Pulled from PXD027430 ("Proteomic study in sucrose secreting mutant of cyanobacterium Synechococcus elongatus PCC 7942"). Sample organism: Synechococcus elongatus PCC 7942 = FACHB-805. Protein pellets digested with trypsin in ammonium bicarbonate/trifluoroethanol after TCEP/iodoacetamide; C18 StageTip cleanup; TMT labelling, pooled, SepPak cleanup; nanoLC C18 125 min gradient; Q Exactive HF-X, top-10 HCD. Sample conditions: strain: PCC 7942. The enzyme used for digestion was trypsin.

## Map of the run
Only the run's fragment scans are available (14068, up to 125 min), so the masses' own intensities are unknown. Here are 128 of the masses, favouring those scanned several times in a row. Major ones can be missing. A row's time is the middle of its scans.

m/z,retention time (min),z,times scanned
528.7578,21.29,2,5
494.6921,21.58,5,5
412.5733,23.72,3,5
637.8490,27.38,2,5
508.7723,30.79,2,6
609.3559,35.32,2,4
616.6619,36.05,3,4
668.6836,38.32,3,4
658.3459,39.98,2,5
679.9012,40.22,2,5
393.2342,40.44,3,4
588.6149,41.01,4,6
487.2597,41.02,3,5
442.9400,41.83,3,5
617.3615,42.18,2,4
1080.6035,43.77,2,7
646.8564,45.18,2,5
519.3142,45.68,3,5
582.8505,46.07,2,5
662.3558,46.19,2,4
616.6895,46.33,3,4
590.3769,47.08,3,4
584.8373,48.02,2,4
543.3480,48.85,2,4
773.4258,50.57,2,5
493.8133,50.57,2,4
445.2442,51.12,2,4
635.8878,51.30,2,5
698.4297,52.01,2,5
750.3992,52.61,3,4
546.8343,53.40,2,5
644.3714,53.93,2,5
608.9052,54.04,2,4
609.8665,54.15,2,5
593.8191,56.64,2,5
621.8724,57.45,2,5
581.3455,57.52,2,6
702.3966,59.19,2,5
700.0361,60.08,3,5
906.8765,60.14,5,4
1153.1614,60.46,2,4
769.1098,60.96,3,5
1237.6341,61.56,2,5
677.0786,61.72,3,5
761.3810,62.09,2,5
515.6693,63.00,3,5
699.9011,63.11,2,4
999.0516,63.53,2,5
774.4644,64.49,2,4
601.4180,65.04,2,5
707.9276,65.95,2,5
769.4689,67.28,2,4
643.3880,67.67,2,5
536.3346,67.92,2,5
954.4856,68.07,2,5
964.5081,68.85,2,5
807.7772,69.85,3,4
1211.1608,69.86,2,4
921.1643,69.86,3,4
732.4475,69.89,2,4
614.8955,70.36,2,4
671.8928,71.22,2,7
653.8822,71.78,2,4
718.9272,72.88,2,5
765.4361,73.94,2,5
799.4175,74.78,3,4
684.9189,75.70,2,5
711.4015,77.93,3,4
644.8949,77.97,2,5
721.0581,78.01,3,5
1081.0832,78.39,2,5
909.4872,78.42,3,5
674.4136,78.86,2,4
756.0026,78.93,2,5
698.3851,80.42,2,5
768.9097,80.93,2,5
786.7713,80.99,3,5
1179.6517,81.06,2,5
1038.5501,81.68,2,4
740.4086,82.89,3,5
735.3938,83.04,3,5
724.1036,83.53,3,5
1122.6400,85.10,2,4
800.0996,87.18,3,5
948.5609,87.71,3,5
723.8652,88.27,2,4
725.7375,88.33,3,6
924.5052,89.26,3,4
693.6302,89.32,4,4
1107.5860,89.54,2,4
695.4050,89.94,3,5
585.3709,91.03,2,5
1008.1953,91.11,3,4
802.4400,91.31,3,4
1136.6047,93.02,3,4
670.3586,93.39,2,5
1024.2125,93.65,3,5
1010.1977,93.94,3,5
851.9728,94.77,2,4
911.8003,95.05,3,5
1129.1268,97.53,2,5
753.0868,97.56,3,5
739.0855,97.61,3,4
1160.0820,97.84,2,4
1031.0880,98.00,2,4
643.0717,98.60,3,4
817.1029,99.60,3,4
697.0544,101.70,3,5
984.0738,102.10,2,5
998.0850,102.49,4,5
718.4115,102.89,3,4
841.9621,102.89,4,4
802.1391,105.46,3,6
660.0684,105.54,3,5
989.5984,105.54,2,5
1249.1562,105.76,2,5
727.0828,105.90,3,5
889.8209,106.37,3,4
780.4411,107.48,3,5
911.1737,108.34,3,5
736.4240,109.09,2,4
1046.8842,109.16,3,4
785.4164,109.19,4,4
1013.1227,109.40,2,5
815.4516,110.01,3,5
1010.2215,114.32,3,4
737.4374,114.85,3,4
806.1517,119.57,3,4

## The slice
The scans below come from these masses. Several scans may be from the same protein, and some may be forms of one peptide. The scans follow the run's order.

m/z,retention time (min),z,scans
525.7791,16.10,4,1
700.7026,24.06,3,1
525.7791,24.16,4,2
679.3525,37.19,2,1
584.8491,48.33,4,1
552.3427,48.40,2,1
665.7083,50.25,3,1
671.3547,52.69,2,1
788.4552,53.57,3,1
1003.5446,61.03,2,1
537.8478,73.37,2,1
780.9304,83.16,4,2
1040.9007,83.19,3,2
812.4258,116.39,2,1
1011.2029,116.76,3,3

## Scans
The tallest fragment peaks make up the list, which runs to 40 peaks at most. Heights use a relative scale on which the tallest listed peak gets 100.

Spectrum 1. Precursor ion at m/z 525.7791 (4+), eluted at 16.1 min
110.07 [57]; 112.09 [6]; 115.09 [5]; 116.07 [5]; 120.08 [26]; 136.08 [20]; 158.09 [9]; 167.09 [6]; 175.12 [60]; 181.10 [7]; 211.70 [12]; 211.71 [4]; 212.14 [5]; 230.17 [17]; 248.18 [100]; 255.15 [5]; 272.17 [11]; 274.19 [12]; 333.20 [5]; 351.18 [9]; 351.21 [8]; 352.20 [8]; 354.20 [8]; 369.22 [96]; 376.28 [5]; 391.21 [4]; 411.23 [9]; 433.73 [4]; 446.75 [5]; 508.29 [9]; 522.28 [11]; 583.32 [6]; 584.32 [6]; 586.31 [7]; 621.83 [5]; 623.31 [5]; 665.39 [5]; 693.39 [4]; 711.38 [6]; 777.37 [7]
ID: [TMT6plex]-VNHPSAAHQAFQVDPPR (prob. 99%)
From: DUF3291 domain-containing protein (Synpcc7942_2103, Q31LD6)
Fragment assignments:
  110.07 immonium H
  112.09 immonium R-NH3
  120.08 immonium F
  158.09 y1-NH3
  175.12 y1
  230.17 cleaved tag
  255.15 y2-NH3
  272.17 y2
  351.21 y3-H2O
  352.20 y3-NH3
  369.22 y3
  391.21 b9^3
  522.28 b8^2
  583.32 y5
  586.31 b9^2
  621.83 b10^2
  711.38 y6

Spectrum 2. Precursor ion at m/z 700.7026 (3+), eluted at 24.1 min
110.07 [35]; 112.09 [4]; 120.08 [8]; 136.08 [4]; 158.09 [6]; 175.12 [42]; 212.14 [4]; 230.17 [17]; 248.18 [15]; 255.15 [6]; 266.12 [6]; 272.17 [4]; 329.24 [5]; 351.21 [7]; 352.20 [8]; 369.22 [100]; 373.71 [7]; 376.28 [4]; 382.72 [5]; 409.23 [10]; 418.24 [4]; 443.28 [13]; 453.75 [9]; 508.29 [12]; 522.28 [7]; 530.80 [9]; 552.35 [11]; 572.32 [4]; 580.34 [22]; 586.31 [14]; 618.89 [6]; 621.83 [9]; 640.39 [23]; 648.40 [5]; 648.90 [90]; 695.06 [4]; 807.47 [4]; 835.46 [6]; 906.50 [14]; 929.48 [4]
The same neutral mass as scan 1, in a different charge state, but 8 min later. Shared peaks include that scan's b8^2, b9^2, b10^2, y1, y2 and y3.
ID: [TMT6plex]-VNHPSAAHQAFQVDPPR (prob. 99%)
From: DUF3291 domain-containing protein (Synpcc7942_2103, Q31LD6)
Fragment assignments:
  110.07 immonium H
  112.09 immonium R-NH3
  120.08 immonium F
  158.09 y1-NH3
  175.12 y1
  230.17 cleaved tag
  255.15 y2-NH3
  266.12 int(HQ)
  272.17 y2
  329.24 b1
  351.21 y3-H2O
  352.20 y3-NH3
  369.22 y3
  373.71 b5-H2O^2
  382.72 b5^2
  409.23 b6-H2O^2
  418.24 b6^2
  443.28 b2
  453.75 b7^2
  522.28 b8^2
  552.35 a3
  580.34 b3
  586.31 b9^2
  621.83 b10^2
  807.47 a6
  835.46 b6
  906.50 b7
  929.48 y8

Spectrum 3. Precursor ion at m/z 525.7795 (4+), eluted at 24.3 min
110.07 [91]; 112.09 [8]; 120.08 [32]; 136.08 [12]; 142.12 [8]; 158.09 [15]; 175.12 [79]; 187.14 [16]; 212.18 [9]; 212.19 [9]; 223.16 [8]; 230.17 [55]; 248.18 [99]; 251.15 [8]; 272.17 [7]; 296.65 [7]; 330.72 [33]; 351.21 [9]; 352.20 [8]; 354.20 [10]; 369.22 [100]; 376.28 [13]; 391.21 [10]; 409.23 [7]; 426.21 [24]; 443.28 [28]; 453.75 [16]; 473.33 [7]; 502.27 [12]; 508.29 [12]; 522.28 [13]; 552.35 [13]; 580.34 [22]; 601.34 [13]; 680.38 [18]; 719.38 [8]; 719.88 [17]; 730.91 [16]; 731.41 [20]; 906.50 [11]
Same precursor as scan 1, but 8 min later. Shared peaks include scan 1's b8^2, b9^3, y1, y2 and y3.
ID: [TMT6plex]-VNHPSAAHQAFQVDPPR (prob. 99%)
From: DUF3291 domain-containing protein (Synpcc7942_2103, Q31LD6)
Fragment assignments:
  110.07 immonium H
  112.09 immonium R-NH3
  120.08 immonium F
  158.09 y1-NH3
  175.12 y1
  230.17 cleaved tag
  272.17 y2
  351.21 y3-H2O
  352.20 y3-NH3
  369.22 y3
  391.21 b9^3
  409.23 b6-H2O^2
  443.28 b2
  453.75 b7^2
  522.28 b8^2
  552.35 a3
  580.34 b3
  906.50 b7

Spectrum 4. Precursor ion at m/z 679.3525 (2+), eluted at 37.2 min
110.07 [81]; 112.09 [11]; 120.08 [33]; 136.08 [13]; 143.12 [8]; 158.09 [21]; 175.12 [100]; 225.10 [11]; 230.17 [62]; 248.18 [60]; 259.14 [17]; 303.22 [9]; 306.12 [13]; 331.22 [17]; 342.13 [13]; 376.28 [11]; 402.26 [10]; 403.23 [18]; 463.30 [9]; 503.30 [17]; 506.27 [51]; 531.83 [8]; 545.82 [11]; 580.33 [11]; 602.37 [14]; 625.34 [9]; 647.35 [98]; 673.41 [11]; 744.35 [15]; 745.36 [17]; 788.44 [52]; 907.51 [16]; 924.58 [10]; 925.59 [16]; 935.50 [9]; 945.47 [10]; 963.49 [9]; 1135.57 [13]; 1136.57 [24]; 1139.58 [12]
ID: [TMT6plex]-TATVADFM[Oxidation]TR (prob. 99%)
From: CBS (SEM0025, Q8GJL5)
Fragment assignments:
  112.09 immonium R-NH3
  120.08 immonium F
  158.09 y1-NH3
  175.12 y1
  230.17 cleaved tag
  259.14 y2-NH3
  303.22 a1
  331.22 b1
  402.26 b2
  503.30 b3
  506.27 y4-CH4SO
  602.37 b4
  647.35 precursor-CH4SO^2
  673.41 b5
  788.44 b6
  907.51 a7
  935.50 b7
  963.49 y9-CH4SO

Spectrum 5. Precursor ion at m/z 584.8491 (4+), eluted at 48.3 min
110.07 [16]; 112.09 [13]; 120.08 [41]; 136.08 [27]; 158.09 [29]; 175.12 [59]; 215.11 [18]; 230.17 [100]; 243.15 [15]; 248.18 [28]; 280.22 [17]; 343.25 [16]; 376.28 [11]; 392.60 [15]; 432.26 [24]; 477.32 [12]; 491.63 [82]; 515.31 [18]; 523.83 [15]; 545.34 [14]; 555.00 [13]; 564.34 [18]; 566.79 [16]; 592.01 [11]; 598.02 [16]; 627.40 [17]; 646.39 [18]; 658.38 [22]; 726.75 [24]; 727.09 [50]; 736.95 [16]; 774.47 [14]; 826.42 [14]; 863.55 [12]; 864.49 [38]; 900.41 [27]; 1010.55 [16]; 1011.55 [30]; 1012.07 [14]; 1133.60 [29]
ID: [TMT6plex]-K[TMT6plex]MGAK[TMT6plex]PGDAFTISLGR (prob. 90%)
From: SpoVT-AbrB domain-containing protein (Synpcc7942_2255, Q31KY4)
Fragment assignments:
  112.09 immonium R-NH3
  120.08 immonium F
  158.09 y1-NH3
  175.12 y1
  215.11 y2-NH3
  230.17 cleaved tag
  432.26 y4
  491.63 b8^3
  515.31 b9^3
  545.34 y5
  564.34 b10^3
  598.02 b11^3
  646.39 y6
  736.95 b8^2
  864.49 y8
  1133.60 y11

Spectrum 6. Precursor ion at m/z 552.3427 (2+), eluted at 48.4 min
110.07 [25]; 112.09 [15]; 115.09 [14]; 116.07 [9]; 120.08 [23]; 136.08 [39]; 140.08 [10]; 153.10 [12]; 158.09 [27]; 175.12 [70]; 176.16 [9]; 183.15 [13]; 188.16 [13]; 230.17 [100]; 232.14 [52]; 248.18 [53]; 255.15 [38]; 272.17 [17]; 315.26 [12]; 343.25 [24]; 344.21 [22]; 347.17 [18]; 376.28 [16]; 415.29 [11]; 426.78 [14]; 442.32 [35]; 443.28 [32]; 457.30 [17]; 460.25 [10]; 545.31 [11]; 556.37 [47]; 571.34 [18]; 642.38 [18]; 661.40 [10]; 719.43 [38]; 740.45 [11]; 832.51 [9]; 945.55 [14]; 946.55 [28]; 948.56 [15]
ID: [TMT6plex]-NVLYLPR (prob. 99%)
From: DUF3291 domain-containing protein (Synpcc7942_2103, Q31LD6)
Fragment assignments:
  112.09 immonium R-NH3
  136.08 immonium Y
  158.09 y1-NH3
  175.12 y1
  230.17 cleaved tag
  255.15 y2-NH3
  272.17 y2
  344.21 b1
  415.29 a2
  443.28 b2
  556.37 b3
  661.40 y5
  719.43 b4
  832.51 b5

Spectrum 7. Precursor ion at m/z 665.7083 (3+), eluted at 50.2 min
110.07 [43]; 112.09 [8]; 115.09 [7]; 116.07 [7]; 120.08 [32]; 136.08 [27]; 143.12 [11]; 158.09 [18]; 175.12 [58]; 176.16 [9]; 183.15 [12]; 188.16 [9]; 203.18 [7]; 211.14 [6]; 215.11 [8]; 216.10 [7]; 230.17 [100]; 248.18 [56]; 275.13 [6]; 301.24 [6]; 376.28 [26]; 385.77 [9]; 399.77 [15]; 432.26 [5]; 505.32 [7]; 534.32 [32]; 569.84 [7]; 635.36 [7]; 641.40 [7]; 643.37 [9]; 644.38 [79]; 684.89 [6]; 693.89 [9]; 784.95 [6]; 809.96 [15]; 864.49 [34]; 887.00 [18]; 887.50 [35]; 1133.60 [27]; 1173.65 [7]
Against scan 5, the neutral mass is about 341.26 Da lighter. Shared peaks include that scan's y1, y4, y8 and y11.
ID: [TMT6plex]-M[Oxidation]GAK[TMT6plex]PGDAFTISLGR (prob. 90%)
From: SpoVT-AbrB domain-containing protein (Synpcc7942_2255, Q31KY4)
Fragment assignments:
  112.09 immonium R-NH3
  120.08 immonium F
  158.09 y1-NH3
  175.12 y1
  215.11 y2-NH3
  230.17 cleaved tag
  432.26 y4
  644.38 precursor-CH4SO^3
  809.96 y14^2
  864.49 y8
  1133.60 y11

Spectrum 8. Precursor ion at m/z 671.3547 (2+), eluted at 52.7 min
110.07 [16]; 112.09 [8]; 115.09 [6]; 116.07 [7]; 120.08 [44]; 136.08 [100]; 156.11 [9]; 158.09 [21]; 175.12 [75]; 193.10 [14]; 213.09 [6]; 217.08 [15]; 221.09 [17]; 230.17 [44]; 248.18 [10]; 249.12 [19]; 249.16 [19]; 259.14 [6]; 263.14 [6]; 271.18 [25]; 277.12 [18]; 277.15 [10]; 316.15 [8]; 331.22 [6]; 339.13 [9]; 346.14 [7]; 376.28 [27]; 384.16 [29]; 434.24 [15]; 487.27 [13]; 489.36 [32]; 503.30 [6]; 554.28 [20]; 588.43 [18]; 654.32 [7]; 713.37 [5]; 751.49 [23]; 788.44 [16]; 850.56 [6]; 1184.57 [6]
Relative to scan 4, this peptide measures about 16.00 Da lighter. Recurring here: that scan's b1, b3, b6 and y1.
ID: [TMT6plex]-TATVADFMTR (prob. 90%)
From: CBS (SEM0025, Q8GJL5)
Fragment assignments:
  112.09 immonium R-NH3
  120.08 immonium F
  158.09 y1-NH3
  175.12 y1
  230.17 cleaved tag
  259.14 y2-NH3
  331.22 b1
  503.30 b3
  554.28 y4
  788.44 b6

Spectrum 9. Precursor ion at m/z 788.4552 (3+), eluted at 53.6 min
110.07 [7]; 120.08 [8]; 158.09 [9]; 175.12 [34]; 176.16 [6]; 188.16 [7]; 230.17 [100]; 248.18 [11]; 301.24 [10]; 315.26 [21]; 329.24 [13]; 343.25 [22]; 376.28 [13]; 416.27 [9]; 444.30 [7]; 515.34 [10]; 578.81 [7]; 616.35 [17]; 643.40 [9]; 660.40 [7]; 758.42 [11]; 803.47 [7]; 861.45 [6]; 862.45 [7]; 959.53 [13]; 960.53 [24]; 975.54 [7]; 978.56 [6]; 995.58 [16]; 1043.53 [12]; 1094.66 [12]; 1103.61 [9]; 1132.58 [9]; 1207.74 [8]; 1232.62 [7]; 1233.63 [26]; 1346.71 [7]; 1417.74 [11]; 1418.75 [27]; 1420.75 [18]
ID: [TMT6plex]-VSVQDNGNLLVGAAYTRK[TMT6plex] (prob. 99%)
From: SpoVT-AbrB domain-containing protein (Synpcc7942_2255, Q31KY4)
Fragment assignments:
  230.17 cleaved tag
  301.24 a1
  329.24 b1
  376.28 y1
  416.27 b2
  515.34 b3
  643.40 b4
  758.42 b5
  803.47 y13^2
  978.56 y7-NH3
  995.58 y7
  1043.53 b8
  1094.66 y8
  1207.74 y9

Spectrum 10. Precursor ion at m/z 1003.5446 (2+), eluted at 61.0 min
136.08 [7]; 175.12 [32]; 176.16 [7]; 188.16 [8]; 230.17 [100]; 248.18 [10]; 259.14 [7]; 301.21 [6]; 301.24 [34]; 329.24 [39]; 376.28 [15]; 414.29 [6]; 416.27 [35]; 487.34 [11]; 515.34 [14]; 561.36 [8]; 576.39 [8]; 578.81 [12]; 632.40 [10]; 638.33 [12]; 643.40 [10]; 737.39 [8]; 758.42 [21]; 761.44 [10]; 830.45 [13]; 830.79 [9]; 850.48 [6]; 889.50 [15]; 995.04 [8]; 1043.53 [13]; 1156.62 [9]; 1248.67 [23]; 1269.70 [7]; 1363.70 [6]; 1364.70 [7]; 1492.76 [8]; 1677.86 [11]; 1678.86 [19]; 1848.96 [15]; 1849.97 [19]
Against scan 9, the neutral mass is about 357.27 Da lighter. Shared peaks include that scan's b1, b2, b3, b4, b5 and b8. Moved by the same mass: scan 9's y7 to 638.33 (y6 here), y8 to 737.39 (y7 here), y9 to 850.48 (y8 here).
ID: [TMT6plex]-VSVQDNGNLLVGAAYTR (prob. 99%)
From: SpoVT-AbrB domain-containing protein (Synpcc7942_2255, Q31KY4)
Fragment assignments:
  136.08 immonium Y
  175.12 y1
  230.17 cleaved tag
  259.14 y2-NH3
  301.24 a1
  329.24 b1
  416.27 b2
  487.34 a3
  515.34 b3
  638.33 y6
  643.40 b4
  737.39 y7
  758.42 b5
  850.48 y8
  995.04 precursor-NH3^2
  1043.53 b8
  1156.62 b9
  1248.67 y12
  1269.70 b10
  1363.70 y13
  1364.70 y13 M+1
  1677.86 y16
  1678.86 y16 M+1

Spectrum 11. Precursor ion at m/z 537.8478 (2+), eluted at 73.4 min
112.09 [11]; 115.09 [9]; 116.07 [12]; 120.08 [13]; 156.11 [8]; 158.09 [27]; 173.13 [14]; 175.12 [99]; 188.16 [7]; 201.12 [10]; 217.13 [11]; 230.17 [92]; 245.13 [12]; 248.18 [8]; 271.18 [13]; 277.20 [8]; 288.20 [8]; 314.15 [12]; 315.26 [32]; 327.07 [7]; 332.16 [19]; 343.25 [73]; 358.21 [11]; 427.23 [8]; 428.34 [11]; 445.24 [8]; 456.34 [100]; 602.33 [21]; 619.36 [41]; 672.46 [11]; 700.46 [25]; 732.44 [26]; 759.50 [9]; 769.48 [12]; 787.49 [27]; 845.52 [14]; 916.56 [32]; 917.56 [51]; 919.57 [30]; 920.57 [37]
ID: [TMT6plex]-LLPFSLR (prob. 99%)
From: DUF3291 domain-containing protein (Synpcc7942_2103, Q31LD6)
Fragment assignments:
  112.09 immonium R-NH3
  120.08 immonium F
  158.09 y1-NH3
  173.13 int(SL-CO)
  175.12 y1
  201.12 int(SL)
  217.13 int(PF-CO)
  230.17 cleaved tag
  245.13 int(PF)
  271.18 y2-NH3
  288.20 y2
  314.15 int(PFS-H2O)
  315.26 a1
  332.16 int(PFS)
  343.25 b1
  358.21 y3-NH3
  428.34 a2
  445.24 int(LPFS)
  456.34 b2
  602.33 y5-NH3
  619.36 y5
  672.46 a4
  700.46 b4
  732.44 y6
  759.50 a5
  769.48 b5-H2O
  787.49 b5

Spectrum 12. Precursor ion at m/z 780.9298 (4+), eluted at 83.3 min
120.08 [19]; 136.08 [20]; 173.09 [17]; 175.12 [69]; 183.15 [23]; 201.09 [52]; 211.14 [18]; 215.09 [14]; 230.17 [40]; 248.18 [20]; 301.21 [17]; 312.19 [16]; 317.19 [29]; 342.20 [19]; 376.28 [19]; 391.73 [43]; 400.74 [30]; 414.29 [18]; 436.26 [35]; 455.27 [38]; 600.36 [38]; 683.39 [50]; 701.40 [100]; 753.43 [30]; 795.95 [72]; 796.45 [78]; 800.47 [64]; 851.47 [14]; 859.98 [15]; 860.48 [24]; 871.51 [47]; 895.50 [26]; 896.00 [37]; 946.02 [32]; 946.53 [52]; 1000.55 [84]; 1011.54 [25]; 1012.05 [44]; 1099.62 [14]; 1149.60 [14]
ID: [TMT6plex]-ALGETVAEVMTAQPLTIAADRPLPEAAR (prob. 99%)
From: CBS (SEM0025, Q8GJL5)
Fragment assignments:
  173.09 int(TA)
  175.12 y1
  183.15 int(PL-CO)
  201.09 int(AE)
  211.14 int(PL)
  230.17 cleaved tag
  301.21 b1
  312.19 int(PLT)
  317.19 y3
  414.29 b2
  455.27 y8^2
  600.36 b4
  683.39 b5-H2O
  701.40 b5
  753.43 y7
  795.95 y15^2
  796.45 y15^2 M+1
  800.47 b6
  851.47 y16-NH3^2
  859.98 y16^2
  860.48 y16^2 M+1
  871.51 b7
  895.50 y17^2
  896.00 y17^2 M+1
  946.02 y18^2
  946.53 y18^2 M+1
  1000.55 b8
  1011.54 y19^2
  1012.05 y19^2 M+1
  1099.62 b9
  1149.60 y11-NH3

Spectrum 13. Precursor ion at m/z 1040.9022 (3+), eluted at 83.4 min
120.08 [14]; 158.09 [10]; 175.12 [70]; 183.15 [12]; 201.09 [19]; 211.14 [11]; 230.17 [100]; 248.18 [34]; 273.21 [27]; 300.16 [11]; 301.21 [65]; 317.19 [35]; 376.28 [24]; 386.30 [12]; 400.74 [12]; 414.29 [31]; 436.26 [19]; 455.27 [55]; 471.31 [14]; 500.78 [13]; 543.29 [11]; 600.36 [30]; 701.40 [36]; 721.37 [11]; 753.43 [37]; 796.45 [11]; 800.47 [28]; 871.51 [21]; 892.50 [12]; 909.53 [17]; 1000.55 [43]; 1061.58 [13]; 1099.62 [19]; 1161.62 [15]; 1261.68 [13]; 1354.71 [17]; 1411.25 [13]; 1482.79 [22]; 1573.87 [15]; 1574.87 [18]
The same neutral mass as scan 12, at another charge and at about the same time. Recurring here: that scan's b6, b7, b8, b9, y1, y3, y7 and y8^2.
ID: [TMT6plex]-ALGETVAEVMTAQPLTIAADRPLPEAAR (prob. 99%)
From: CBS (SEM0025, Q8GJL5)
Fragment assignments:
  158.09 y1-NH3
  175.12 y1
  183.15 int(PL-CO)
  201.09 int(AE)
  211.14 int(PL)
  230.17 cleaved tag
  273.21 a1
  300.16 int(LGE)
  301.21 b1
  317.19 y3
  386.30 a2
  414.29 b2
  455.27 y8^2
  471.31 b3
  543.29 y5
  600.36 b4
  701.40 b5
  753.43 y7
  800.47 b6
  871.51 b7
  892.50 y8-NH3
  909.53 y8
  1000.55 b8
  1099.62 b9
  1573.87 y15-NH3
  1574.87 y15-NH3 M+1

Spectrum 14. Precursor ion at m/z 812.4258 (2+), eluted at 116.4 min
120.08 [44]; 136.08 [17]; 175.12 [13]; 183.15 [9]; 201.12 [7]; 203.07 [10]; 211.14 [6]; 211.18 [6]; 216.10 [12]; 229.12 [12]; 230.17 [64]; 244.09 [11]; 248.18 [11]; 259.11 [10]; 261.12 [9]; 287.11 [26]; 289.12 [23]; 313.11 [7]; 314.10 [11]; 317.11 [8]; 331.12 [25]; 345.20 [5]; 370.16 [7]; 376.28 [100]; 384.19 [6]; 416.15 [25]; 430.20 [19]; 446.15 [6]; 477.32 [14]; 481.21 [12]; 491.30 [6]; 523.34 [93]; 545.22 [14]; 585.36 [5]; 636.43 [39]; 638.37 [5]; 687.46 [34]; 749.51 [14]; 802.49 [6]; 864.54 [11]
ID: [TMT6plex]-LIDGDGNSC[Carbamidomethyl]SK[TMT6plex] (prob. 40%); something unlisted (prob. 60%)
Fragment assignments:
  230.17 cleaved tag
  376.28 y1

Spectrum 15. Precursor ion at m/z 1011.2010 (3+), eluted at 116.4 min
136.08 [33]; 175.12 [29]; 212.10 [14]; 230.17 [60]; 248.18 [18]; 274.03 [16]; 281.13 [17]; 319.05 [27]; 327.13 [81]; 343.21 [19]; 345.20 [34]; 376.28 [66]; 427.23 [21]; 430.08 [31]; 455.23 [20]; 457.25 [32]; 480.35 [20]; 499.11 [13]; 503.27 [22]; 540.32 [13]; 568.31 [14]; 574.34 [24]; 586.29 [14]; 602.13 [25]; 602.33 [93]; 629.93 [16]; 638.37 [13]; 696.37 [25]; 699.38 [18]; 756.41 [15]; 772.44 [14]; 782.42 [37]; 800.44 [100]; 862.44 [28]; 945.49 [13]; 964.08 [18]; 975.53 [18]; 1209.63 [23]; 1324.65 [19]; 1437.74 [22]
ID: [TMT6plex]-ESGVPTPPPYIQVLDSFIYLENPAR (prob. 99%)
From: CBS (SEM0025, Q8GJL5)
Fragment assignments:
  136.08 immonium Y
  175.12 y1
  212.10 int(NP)
  230.17 cleaved tag
  343.21 y3
  455.23 int(PPPY)
  457.25 y4
  503.27 b3
  568.31 int(PPPYI)
  574.34 a4
  586.29 y5
  602.33 b4
  696.37 int(PPPYIQ)
  699.38 b5
  772.44 a6
  782.42 b6-H2O
  800.44 b6
  862.44 y7
  975.53 y8
  1209.63 y10
  1324.65 y11
  1437.74 y12

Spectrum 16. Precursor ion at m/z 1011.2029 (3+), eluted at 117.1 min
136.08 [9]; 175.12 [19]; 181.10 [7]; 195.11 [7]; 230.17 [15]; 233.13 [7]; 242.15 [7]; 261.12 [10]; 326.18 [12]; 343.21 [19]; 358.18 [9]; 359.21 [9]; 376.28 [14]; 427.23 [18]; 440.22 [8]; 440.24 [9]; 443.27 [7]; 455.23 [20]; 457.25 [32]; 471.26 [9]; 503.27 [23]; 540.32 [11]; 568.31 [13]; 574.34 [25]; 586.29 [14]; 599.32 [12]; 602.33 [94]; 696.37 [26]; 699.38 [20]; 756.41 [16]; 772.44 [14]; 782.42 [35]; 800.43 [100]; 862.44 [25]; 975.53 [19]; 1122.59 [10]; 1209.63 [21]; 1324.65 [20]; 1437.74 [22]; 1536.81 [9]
Same precursor as scan 15. Recurring here: that scan's y3, y4, y5, y7, y8, y10, y11 and y12.
ID: [TMT6plex]-ESGVPTPPPYIQVLDSFIYLENPAR (prob. 99%)
From: CBS (SEM0025, Q8GJL5)
Fragment assignments:
  136.08 immonium Y
  175.12 y1
  195.11 int(PP)
  230.17 cleaved tag
  233.13 int(PY-CO)
  242.15 int(IQ)
  261.12 int(PY)
  326.18 y3-NH3
  343.21 y3
  358.18 int(PPY)
  359.21 b1
  440.22 y4-NH3
  455.23 int(PPPY)
  457.25 y4
  471.26 int(PPYI)
  503.27 b3
  568.31 int(PPPYI)
  574.34 a4
  586.29 y5
  599.32 int(PPYIQ)
  602.33 b4
  696.37 int(PPPYIQ)
  699.38 b5
  772.44 a6
  782.42 b6-H2O
  800.43 b6
  862.44 y7
  975.53 y8
  1122.59 y9
  1209.63 y10
  1324.65 y11
  1437.74 y12
  1536.81 y13

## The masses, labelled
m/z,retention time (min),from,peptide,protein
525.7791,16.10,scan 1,[TMT6plex]-VNHPSAAHQAFQVDPPR,DUF3291 domain-containing protein (Q31LD6)
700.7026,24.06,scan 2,[TMT6plex]-VNHPSAAHQAFQVDPPR,DUF3291 domain-containing protein (Q31LD6)
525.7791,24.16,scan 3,[TMT6plex]-VNHPSAAHQAFQVDPPR,DUF3291 domain-containing protein (Q31LD6)
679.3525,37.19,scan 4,[TMT6plex]-TATVADFM[Oxidation]TR,CBS (Q8GJL5)
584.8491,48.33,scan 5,[TMT6plex]-K[TMT6plex]MGAK[TMT6plex]PGDAFTISLGR,SpoVT-AbrB domain-containing protein (Q31KY4)
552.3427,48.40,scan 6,[TMT6plex]-NVLYLPR,DUF3291 domain-containing protein (Q31LD6)
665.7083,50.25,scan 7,[TMT6plex]-M[Oxidation]GAK[TMT6plex]PGDAFTISLGR,SpoVT-AbrB domain-containing protein (Q31KY4)
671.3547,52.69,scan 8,[TMT6plex]-TATVADFMTR,CBS (Q8GJL5)
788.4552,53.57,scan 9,[TMT6plex]-VSVQDNGNLLVGAAYTRK[TMT6plex],SpoVT-AbrB domain-containing protein (Q31KY4)
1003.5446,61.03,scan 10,[TMT6plex]-VSVQDNGNLLVGAAYTR,SpoVT-AbrB domain-containing protein (Q31KY4)
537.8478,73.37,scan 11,[TMT6plex]-LLPFSLR,DUF3291 domain-containing protein (Q31LD6)
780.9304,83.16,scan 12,[TMT6plex]-ALGETVAEVMTAQPLTIAADRPLPEAAR,CBS (Q8GJL5)
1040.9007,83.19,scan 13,[TMT6plex]-ALGETVAEVMTAQPLTIAADRPLPEAAR,CBS (Q8GJL5)
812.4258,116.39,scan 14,[TMT6plex]-LIDGDGNSC[Carbamidomethyl]SK[TMT6plex] (only a guess),-
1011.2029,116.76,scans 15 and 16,[TMT6plex]-ESGVPTPPPYIQVLDSFIYLENPAR,CBS (Q8GJL5)

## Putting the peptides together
- Scans 1, 2, 3, 6 and 11: 3 peptides of DUF3291 domain-containing protein (Synpcc7942_2103, Q31LD6). These scans cover residues 13-26 and 116-132 of its 134 residues.
- Scans 4, 8, 12, 13, 15 and 16: 3 peptides of CBS (SEM0025, Q8GJL5). These scans cover residues 2-11, 59-83 and 91-118 of its 154 residues.
- Scans 5, 7, 9 and 10: 4 peptides of SpoVT-AbrB domain-containing protein (Synpcc7942_2255, Q31KY4). These scans cover residues 84-116 of its 134 residues.